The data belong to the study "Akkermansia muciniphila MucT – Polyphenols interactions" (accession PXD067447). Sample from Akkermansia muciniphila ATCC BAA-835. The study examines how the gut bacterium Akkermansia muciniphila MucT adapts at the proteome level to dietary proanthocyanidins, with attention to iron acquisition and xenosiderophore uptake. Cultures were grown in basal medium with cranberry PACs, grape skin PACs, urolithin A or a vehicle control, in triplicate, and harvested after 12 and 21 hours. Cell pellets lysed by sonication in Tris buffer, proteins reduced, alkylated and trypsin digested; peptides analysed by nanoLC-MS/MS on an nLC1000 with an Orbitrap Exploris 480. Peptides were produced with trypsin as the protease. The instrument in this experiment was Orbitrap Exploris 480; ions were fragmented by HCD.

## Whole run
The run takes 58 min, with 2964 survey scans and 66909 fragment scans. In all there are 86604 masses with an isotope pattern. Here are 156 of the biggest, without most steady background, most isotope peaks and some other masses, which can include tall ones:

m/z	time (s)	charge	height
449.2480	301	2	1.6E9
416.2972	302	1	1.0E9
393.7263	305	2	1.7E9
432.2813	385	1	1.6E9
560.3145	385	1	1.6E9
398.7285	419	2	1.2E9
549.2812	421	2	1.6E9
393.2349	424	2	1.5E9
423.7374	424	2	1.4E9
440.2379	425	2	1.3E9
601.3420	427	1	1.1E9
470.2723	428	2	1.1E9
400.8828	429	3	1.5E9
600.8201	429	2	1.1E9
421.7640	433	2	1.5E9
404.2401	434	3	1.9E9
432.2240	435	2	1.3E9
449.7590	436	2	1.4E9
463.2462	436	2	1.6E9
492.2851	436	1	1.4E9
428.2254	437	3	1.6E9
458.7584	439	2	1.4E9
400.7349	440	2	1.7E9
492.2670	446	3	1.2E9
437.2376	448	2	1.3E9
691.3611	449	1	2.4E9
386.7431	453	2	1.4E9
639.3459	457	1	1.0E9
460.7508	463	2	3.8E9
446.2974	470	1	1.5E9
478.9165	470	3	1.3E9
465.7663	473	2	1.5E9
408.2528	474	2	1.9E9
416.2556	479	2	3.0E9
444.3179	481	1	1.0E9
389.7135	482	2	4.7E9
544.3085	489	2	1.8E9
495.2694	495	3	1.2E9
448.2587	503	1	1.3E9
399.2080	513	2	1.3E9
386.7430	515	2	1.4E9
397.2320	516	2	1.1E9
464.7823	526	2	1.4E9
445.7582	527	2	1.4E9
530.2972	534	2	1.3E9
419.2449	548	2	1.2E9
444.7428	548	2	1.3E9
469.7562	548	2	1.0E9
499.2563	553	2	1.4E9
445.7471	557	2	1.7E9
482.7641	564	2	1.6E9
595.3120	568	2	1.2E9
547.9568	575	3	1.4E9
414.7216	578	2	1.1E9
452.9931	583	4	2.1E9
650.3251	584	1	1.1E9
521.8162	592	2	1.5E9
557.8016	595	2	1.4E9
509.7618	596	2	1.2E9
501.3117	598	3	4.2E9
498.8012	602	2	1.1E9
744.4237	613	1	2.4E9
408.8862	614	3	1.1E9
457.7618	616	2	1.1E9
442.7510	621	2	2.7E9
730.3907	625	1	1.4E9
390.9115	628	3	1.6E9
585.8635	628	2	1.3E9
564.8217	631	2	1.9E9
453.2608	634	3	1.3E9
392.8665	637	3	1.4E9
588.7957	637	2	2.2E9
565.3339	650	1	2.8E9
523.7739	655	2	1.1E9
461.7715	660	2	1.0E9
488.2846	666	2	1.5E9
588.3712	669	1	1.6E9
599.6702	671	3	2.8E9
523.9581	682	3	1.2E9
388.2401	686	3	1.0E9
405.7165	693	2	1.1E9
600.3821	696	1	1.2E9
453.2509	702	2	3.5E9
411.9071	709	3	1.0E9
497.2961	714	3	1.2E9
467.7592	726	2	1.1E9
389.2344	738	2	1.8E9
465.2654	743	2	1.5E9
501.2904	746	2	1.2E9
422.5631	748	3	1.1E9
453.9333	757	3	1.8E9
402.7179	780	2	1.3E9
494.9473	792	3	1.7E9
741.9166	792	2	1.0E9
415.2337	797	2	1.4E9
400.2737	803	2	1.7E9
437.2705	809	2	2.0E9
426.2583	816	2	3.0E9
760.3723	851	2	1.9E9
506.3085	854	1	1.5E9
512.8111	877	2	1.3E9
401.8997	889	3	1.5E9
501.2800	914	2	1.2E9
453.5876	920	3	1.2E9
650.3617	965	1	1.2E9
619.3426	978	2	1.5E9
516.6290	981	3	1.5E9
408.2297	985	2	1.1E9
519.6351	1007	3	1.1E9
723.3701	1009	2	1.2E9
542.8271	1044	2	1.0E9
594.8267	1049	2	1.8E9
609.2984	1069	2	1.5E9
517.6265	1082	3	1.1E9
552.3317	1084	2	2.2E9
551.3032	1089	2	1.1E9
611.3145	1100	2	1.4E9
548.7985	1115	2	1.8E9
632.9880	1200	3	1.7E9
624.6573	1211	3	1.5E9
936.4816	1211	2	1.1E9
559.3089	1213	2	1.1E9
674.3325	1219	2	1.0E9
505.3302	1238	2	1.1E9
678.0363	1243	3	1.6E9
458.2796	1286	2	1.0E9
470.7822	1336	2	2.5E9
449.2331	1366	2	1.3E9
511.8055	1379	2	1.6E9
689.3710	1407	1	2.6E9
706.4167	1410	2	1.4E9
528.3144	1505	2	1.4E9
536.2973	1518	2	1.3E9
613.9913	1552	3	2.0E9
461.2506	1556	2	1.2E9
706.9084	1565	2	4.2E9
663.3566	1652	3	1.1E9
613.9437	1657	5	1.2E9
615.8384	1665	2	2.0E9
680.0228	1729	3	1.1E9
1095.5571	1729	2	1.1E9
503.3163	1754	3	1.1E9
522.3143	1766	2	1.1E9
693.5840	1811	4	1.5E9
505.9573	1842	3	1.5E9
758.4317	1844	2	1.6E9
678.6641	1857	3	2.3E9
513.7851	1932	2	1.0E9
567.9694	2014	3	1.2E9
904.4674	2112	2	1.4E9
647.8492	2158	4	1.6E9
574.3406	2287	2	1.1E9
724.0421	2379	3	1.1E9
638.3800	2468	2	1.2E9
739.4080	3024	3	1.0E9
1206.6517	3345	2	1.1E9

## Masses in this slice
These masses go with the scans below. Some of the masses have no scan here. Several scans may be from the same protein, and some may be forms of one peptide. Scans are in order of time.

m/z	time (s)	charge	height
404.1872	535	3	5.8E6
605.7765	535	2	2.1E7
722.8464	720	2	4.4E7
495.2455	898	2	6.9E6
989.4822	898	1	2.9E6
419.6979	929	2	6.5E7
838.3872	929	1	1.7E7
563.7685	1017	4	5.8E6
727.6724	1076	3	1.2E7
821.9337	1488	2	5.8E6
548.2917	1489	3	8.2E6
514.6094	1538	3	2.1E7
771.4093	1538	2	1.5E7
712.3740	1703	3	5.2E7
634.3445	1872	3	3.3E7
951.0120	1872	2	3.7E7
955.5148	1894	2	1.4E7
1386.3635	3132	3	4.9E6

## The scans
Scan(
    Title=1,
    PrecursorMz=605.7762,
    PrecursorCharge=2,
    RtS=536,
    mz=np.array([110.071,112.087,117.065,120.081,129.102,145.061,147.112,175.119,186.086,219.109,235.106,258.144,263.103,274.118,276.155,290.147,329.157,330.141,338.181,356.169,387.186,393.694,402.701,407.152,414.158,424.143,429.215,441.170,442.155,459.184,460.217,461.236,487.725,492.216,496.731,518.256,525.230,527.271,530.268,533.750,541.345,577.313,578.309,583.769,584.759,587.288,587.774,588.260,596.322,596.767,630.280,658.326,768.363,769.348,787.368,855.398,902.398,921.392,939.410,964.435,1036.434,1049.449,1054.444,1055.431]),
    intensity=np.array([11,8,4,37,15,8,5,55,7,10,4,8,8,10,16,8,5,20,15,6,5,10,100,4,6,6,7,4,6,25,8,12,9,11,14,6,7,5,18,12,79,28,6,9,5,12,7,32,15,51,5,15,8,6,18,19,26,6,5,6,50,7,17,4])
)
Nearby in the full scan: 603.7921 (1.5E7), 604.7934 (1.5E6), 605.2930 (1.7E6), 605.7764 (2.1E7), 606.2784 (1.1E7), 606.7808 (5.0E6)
Identified fragments:
y1: 175.119
y2: 290.147
y5++: 338.181
y6++: 402.701
y7++: 460.217
y8++: 533.750
b2: 145.061
b4: 407.152
b9: 1036.434
y3-NH3: 429.215
y4-NH3: 530.268
y5-NH3: 658.326
y6-NH3: 787.368
y6-H2O++: 393.694
y7-NH3: 902.398
y8-NH3++: 525.230
b3-H2O: 274.118
a2: 117.065
prec-H2O++: 596.767
SF internal: 235.106
FD internal: 263.103
imm(R-NH3): 112.087
imm(F): 120.081
Rank 1: GSFDEQTRDR
Certainty: 99%

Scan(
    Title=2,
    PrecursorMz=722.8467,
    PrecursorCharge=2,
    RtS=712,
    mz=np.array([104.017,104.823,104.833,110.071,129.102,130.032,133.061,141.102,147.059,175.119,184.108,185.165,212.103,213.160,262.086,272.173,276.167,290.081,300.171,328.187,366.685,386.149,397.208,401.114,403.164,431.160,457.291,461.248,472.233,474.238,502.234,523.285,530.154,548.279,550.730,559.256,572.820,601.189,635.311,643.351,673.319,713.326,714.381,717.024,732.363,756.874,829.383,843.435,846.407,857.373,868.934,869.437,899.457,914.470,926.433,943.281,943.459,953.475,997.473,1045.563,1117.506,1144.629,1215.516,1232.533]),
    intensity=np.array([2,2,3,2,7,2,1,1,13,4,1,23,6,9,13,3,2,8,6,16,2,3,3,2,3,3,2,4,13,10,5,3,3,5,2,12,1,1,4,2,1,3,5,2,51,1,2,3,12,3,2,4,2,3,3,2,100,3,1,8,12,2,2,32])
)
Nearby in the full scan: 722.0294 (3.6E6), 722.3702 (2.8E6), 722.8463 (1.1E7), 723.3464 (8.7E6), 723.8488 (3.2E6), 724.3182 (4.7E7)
Identified fragments: no ion series assigned
Rank 1: no confident match

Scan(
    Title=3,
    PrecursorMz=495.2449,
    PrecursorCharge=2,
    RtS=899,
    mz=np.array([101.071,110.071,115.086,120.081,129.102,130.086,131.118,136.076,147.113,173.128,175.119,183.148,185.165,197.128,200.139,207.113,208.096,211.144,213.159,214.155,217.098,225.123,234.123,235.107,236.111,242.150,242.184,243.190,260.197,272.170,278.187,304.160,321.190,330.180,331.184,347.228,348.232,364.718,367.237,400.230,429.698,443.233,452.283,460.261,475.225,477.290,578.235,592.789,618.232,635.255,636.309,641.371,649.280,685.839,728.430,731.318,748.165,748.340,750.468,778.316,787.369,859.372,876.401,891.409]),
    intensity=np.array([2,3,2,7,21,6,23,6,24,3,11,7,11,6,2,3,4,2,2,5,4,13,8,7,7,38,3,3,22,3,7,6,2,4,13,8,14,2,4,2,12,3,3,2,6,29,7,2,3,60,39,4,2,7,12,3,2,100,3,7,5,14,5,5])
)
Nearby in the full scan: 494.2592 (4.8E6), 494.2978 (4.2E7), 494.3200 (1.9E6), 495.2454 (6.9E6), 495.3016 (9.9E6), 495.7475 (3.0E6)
Identified fragments:
y1: 175.119
y2: 304.160
y4: 475.225
y5: 578.235
y6: 635.255
y7: 748.340
y8: 876.401
b2: 242.150
y6-NH3: 618.232
y7-NH3: 731.318
y8-NH3: 859.372
y8-H2O++: 429.698
b2-NH3: 225.123
a2: 214.155
imm(Q): 101.071
Rank 1: LQIGCGNER
Certainty: 99%

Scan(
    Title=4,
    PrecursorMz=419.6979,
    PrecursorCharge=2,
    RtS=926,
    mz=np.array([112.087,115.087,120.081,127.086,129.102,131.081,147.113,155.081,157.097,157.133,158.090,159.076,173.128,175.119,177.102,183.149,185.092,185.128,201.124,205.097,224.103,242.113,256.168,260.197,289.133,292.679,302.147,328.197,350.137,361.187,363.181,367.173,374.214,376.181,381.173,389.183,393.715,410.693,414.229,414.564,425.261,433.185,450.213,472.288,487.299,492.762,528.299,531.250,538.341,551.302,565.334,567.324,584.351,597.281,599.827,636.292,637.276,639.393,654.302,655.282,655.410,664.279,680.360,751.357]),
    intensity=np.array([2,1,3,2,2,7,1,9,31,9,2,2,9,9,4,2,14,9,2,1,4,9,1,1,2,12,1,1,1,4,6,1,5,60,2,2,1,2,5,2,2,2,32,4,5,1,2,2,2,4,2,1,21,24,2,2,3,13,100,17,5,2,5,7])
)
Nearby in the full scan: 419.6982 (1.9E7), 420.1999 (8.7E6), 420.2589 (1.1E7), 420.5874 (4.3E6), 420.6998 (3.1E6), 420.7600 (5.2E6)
Identified fragments:
y1: 175.119
y3: 363.181
y4: 450.213
y5: 597.281
y6: 654.302
y7: 751.357
y7++: 376.181
b2: 185.092
b3: 242.113
b4: 389.183
b7: 664.279
y1-NH3: 158.090
y2-NH3: 289.133
y4-NH3: 433.185
y6-H2O: 636.292
y6-NH3: 637.276
y7-H2O++: 367.173
b3-H2O: 224.103
a2: 157.097
a4: 361.187
prec-H2O++: 410.693
PG-CO internal: 127.086
PG internal: 155.081
GF-CO internal: 177.102
GF internal: 205.097
imm(R-NH3): 112.087
imm(F): 120.081
Rank 1: SPGFSGMR
Certainty: 99%

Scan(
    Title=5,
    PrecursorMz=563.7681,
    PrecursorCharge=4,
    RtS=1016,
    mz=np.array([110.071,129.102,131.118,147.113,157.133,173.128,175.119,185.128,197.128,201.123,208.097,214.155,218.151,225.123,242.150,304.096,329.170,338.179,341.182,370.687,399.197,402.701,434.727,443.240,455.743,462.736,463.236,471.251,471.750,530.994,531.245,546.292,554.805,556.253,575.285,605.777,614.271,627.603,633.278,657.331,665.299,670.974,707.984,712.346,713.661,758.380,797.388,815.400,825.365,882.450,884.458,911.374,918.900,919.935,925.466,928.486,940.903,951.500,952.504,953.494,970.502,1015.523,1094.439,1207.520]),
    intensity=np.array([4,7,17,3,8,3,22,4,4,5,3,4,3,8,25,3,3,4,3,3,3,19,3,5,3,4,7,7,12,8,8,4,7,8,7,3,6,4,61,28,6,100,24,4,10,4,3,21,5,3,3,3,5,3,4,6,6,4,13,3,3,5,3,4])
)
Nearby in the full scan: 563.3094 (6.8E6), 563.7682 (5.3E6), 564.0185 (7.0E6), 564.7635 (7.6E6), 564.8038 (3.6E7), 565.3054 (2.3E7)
Relative to scan 1, this peptide measures about 1041.51 Da heavier. Recurring here: scan 1's y1, y5++ and y6++.
Identified fragments:
y1: 175.119
y5++: 338.179
y6++: 402.701
y10++: 605.777
y14+++: 556.253
y15+++: 614.271
y16+++: 633.278
y17+++: 670.974
y18+++: 713.661
b2: 242.150
y14-NH3++: 825.365
y16-NH3++: 940.903
b2-NH3: 225.123
a2: 214.155
Rank 1: LQIGC[+71.0371]GNERGSFDEQTRDR
Certainty: 80%

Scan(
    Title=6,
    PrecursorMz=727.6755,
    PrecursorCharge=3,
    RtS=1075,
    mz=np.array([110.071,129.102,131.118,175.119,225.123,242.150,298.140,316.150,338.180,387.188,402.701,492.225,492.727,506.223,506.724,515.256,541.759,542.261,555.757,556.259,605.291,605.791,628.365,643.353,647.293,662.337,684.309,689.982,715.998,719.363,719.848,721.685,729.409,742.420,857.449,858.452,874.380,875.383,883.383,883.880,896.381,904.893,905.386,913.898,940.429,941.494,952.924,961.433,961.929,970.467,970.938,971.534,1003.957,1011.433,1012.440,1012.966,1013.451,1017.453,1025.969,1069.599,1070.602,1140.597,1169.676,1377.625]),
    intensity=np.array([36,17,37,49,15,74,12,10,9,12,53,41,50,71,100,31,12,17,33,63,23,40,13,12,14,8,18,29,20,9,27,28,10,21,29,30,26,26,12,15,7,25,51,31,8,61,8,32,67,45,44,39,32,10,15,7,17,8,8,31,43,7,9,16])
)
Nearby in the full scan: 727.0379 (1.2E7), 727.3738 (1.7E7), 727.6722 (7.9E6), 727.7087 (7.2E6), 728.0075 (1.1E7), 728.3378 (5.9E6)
Compared with scan 1, this peptide measures about 970.47 Da heavier. The peaks in common include scan 1's y1, y5++ and y6++. Moved by the same mass: that scan's b4 to 1377.625 (b13 here).
Identified fragments:
y1: 175.119
y5++: 338.180
y6++: 402.701
y16++: 913.898
y17+++: 647.293
y18+++: 689.982
b2: 242.150
b13: 1377.625
b18++: 1003.957
y16-H2O++: 904.893
y16-NH3++: 905.386
y17-H2O++: 961.433
y17-NH3++: 961.929
b2-NH3: 225.123
EQTR internal: 515.256
Rank 1: LQIGCGNERGSFDEQTRDR
Certainty: 90%
Looks chimeric with: DSIAQPDTPPSSIK, charge 2, m/z 728.37; its peaks: b3 316.150, b4 387.188, y6 628.365, y7 729.409, y9 941.494

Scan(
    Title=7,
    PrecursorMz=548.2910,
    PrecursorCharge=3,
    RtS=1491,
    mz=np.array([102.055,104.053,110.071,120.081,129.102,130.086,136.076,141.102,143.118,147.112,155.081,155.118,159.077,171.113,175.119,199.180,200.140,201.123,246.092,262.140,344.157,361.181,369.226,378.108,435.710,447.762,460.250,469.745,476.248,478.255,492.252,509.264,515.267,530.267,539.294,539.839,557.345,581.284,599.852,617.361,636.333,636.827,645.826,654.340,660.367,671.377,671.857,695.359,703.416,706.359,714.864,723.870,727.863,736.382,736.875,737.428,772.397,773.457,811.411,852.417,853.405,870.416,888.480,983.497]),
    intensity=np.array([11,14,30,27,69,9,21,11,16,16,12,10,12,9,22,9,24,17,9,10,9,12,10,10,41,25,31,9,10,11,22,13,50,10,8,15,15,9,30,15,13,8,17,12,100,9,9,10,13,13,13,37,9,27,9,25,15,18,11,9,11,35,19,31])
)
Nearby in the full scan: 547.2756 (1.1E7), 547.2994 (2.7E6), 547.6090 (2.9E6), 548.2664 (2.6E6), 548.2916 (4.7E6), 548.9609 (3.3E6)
Identified fragments:
y3: 361.181
y4: 460.250
y6: 660.367
y7: 773.457
y8: 888.480
b6: 654.340
b8: 870.416
b8++: 435.710
b9: 983.497
b9++: 492.252
y3-NH3: 344.157
b6-H2O: 636.333
imm(E): 102.055
imm(M): 104.053
imm(H): 110.071
Rank 1: MKHASVTDLLSVREG
Certainty: 90%

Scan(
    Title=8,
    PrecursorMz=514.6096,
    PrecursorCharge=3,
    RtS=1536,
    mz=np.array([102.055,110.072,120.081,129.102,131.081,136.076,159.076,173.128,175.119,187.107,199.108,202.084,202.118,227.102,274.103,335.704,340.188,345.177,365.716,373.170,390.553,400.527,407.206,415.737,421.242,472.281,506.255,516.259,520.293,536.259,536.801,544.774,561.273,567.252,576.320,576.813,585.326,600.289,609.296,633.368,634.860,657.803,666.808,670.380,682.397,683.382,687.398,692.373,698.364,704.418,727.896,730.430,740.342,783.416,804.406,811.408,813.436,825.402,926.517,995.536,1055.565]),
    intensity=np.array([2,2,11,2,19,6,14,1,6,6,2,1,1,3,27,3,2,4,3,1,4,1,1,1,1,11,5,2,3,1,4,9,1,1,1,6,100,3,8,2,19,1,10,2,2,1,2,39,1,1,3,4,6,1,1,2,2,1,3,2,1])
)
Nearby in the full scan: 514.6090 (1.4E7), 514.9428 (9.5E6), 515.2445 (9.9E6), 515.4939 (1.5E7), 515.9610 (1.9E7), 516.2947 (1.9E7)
Identified fragments:
y1: 175.119
y7++: 415.737
y9++: 536.801
y10++: 585.326
y11++: 634.860
y12++: 692.373
y13++: 727.896
b2: 159.076
b3: 274.103
b4: 373.170
y6-NH3: 682.397
y7-NH3: 813.436
y8-NH3: 926.517
y9-NH3: 1055.565
y10-H2O++: 576.320
y10-NH3++: 576.813
a2: 131.081
a4: 345.177
PE-CO internal: 199.108
PE internal: 227.102
PEL internal: 340.188
PELMAR internal: 698.364
imm(E): 102.055
Rank 1: SADVPELMARPSLR
Certainty: 99%

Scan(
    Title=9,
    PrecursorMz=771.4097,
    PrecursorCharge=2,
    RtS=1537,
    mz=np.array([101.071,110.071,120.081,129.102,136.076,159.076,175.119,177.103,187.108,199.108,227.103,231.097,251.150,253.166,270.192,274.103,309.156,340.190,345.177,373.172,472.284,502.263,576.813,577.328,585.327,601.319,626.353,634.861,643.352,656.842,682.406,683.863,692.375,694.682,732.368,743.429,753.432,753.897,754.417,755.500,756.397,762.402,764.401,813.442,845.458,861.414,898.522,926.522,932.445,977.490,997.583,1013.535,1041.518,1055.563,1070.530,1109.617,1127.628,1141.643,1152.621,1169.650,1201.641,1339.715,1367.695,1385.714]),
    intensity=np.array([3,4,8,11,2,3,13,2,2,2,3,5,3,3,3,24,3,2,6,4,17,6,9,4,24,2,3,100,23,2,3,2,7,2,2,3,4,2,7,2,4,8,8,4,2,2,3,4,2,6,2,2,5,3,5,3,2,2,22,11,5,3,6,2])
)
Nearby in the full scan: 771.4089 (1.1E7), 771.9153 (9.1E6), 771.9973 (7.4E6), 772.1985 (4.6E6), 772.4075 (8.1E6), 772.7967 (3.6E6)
The same neutral mass as scan 8, at another charge and at about the same time. Recurring here: scan 8's b2, b3, b4, y1, y10++, y11++ and y12++.
Identified fragments:
y1: 175.119
y4: 472.284
y10: 1169.650
y10++: 585.327
y11++: 634.861
y12++: 692.375
b2: 159.076
b3: 274.103
b4: 373.172
b10: 1070.530
b13: 1367.695
y2-H2O: 270.192
y6-NH3: 682.406
y7-NH3: 813.442
y8-NH3: 926.522
y9-NH3: 1055.563
y10-NH3: 1152.621
y10-NH3++: 576.813
y11-NH3++: 626.353
y12-NH3++: 683.863
a4: 345.177
prec-H2O++: 762.402
PE-CO internal: 199.108
PE internal: 227.103
Rank 1: SADVPELMARPSLR
Certainty: 90%

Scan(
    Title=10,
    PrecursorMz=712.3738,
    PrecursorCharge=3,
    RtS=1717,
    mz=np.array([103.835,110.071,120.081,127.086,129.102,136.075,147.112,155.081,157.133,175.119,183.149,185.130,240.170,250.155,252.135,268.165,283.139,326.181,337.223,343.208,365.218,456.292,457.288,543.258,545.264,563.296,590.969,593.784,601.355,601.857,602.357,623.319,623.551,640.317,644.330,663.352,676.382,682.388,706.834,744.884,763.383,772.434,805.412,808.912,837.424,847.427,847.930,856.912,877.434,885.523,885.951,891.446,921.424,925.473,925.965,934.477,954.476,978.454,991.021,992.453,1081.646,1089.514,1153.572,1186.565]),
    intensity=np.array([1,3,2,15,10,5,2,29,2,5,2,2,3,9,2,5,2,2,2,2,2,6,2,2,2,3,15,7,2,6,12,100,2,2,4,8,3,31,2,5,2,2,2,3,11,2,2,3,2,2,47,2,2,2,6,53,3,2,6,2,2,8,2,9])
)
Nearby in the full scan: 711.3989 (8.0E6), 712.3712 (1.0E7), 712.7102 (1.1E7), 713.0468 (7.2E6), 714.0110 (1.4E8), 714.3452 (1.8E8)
Identified fragments:
y1: 175.119
y3: 343.208
y4: 456.292
y6: 682.388
y11++: 663.352
y12++: 744.884
y13++: 808.912
y14++: 837.424
y15++: 885.951
y16++: 934.477
y16+++: 623.319
y17++: 991.021
b2: 155.081
b3: 268.165
b4: 365.218
y3-NH3: 326.181
y15-NH3++: 877.434
y16-H2O++: 925.473
y16-NH3++: 925.965
b3-H2O: 250.155
a2: 127.086
a3: 240.170
a4: 337.223
PPG internal: 252.135
PGQ internal: 283.139
PPGQY internal: 543.258
imm(F): 120.081
imm(Y): 136.075
Rank 1: GPLPPGQYPQFRDPELPAR
Certainty: 99%

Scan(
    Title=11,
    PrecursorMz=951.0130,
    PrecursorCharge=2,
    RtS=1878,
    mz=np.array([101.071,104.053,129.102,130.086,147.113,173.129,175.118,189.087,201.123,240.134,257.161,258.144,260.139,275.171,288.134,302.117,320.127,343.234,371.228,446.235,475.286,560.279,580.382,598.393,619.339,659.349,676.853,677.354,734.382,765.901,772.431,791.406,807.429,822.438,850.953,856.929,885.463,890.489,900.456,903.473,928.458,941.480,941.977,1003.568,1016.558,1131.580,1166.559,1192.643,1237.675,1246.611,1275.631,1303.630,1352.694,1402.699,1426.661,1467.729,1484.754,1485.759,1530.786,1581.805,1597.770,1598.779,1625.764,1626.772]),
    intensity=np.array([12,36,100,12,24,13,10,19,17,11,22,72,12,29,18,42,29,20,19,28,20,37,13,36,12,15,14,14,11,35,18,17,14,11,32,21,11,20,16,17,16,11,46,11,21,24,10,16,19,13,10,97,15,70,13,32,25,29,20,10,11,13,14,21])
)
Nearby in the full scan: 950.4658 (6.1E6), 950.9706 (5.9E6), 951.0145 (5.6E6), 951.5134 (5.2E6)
Identified fragments:
y1: 175.118
y4: 446.235
y5: 560.279
y6: 659.349
y7: 772.431
y8: 903.473
y9: 1016.558
y10: 1131.580
y11: 1246.611
y12: 1303.630
y13: 1402.699
y14: 1530.786
y14++: 765.901
y15++: 822.438
y16++: 850.953
b2: 201.123
b3: 258.144
b4: 371.228
b6: 598.393
b9: 885.463
b3-H2O: 240.134
b6-H2O: 580.382
a2: 173.129
a4: 343.234
imm(M): 104.053
Rank 1: TVGLKVGDDLMLVNPSSR
Certainty: 99%

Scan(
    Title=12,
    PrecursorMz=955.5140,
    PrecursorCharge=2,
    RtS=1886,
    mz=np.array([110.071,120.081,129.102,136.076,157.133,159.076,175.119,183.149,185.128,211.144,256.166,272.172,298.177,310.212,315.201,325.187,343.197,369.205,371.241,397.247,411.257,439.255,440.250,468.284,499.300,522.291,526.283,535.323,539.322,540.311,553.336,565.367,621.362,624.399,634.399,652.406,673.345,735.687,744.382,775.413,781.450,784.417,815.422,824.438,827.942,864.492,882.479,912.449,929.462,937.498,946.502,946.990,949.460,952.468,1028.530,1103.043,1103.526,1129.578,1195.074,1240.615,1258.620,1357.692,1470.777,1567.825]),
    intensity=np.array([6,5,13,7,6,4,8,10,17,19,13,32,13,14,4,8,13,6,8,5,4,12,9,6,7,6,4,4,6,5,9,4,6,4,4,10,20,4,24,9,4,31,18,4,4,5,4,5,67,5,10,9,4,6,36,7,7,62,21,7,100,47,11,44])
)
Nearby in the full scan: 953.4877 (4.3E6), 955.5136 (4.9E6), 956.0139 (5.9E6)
Identified fragments:
y1: 175.119
y2: 272.172
y3: 371.241
y4: 499.300
y5: 673.345
y6: 744.382
y7: 815.422
y8: 929.462
y9: 1028.530
y10: 1129.578
y11: 1258.620
y12: 1357.692
y13: 1470.777
y14: 1567.825
y14++: 784.417
b2: 185.128
b3: 256.166
b4: 343.197
b5: 440.250
b6: 553.336
b7: 652.406
b8: 781.450
y11-H2O: 1240.615
y14-H2O++: 775.413
b4-H2O: 325.187
b6-H2O: 535.323
a2: 157.133
a4: 315.201
prec-H2O++: 946.502
prec-NH3++: 946.990
AS internal: 159.076
PL-CO internal: 183.149
PL internal: 211.144
SPL internal: 298.177
PLV internal: 310.212
SPLV internal: 397.247
PLVE internal: 439.255
Rank 1: LAASPLVETVNAAC[+71.0371]QVPR
Certainty: 90%

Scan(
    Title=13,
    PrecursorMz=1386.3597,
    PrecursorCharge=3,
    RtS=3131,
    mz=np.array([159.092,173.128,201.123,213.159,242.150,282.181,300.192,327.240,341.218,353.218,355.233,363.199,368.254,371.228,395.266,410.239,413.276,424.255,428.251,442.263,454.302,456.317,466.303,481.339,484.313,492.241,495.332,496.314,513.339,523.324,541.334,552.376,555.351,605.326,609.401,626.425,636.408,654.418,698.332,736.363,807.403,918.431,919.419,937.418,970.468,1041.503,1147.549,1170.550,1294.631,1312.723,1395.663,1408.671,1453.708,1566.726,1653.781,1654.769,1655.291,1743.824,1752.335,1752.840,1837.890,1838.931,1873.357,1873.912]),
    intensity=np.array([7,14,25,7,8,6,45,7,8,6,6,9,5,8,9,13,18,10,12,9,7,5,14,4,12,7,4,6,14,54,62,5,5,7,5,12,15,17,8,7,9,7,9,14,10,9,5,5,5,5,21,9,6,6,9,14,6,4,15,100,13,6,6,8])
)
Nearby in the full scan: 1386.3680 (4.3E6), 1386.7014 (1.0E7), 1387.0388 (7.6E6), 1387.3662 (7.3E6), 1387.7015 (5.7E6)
Identified fragments:
y3: 363.199
y4: 492.241
y5: 605.326
y6: 736.363
y7: 807.403
y8: 970.468
y9: 1041.503
y10: 1170.550
y12: 1395.663
y12++: 698.332
y14: 1566.726
y33++: 1752.335
b2: 201.123
b3: 300.192
b4: 413.276
b5: 484.313
b6: 541.334
b7: 654.418
y33-NH3++: 1743.824
b3-H2O: 282.181
b4-H2O: 395.266
b5-H2O: 466.303
b6-H2O: 523.324
b7-H2O: 636.408
a2: 173.128
a5: 456.317
a6: 513.339
a7: 626.425
IV internal: 213.159
LAG internal: 242.150
VLAG internal: 341.218
LAGI internal: 355.233
Rank 1: SIVLAGIPVAEMAGGSHPLFNPVFVSGNPQEAYAMLESTR
Certainty: 90%

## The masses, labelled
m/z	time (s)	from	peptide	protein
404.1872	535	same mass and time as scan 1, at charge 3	GSFDEQTRDR	FtsX-like permease family protein (B2UMW7)
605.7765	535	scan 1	GSFDEQTRDR	FtsX-like permease family protein (B2UMW7)
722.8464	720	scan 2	not assigned	-
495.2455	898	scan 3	LQIGCGNER	FtsX-like permease family protein (B2UMW7)
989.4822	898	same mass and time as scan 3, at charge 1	LQIGCGNER	FtsX-like permease family protein (B2UMW7)
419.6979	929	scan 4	SPGFSGMR	FtsX-like permease family protein (B2UMW7)
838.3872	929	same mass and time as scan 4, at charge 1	SPGFSGMR	FtsX-like permease family protein (B2UMW7)
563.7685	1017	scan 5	LQIGC[+71.0371]GNERGSFDEQTRDR (uncertain)	FtsX-like permease family protein (B2UMW7), if the peptide is right
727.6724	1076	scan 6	LQIGCGNERGSFDEQTRDR	FtsX-like permease family protein (B2UMW7)
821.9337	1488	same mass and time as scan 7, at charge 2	MKHASVTDLLSVREG	FtsX-like permease family protein (B2UMW7)
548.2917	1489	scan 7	MKHASVTDLLSVREG	FtsX-like permease family protein (B2UMW7)
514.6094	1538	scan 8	SADVPELMARPSLR	FtsX-like permease family protein (B2UMW7)
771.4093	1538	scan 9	SADVPELMARPSLR	FtsX-like permease family protein (B2UMW7)
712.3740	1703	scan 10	GPLPPGQYPQFRDPELPAR	FtsX-like permease family protein (B2UMW7)
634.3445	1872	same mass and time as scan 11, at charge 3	TVGLKVGDDLMLVNPSSR	FtsX-like permease family protein (B2UMW7)
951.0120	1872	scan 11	TVGLKVGDDLMLVNPSSR	FtsX-like permease family protein (B2UMW7)
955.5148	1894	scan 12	LAASPLVETVNAAC[+71.0371]QVPR	FtsX-like permease family protein (B2UMW7)
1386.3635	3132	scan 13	SIVLAGIPVAEMAGGSHPLFNPVFVSGNPQEAYAMLESTR	FtsX-like permease family protein (B2UMW7)

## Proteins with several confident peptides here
- Scans 1, 3, 4, 6, 7, 8, 9, 10, 11, 12 and 13: 10 peptides of FtsX-like permease family protein (Amuc_0334, B2UMW7). These scans cover residues 69-124, 558-571, 592-599, 602-641, 652-669 and 927-941 of its 941 residues. Scan 5 may belong here too.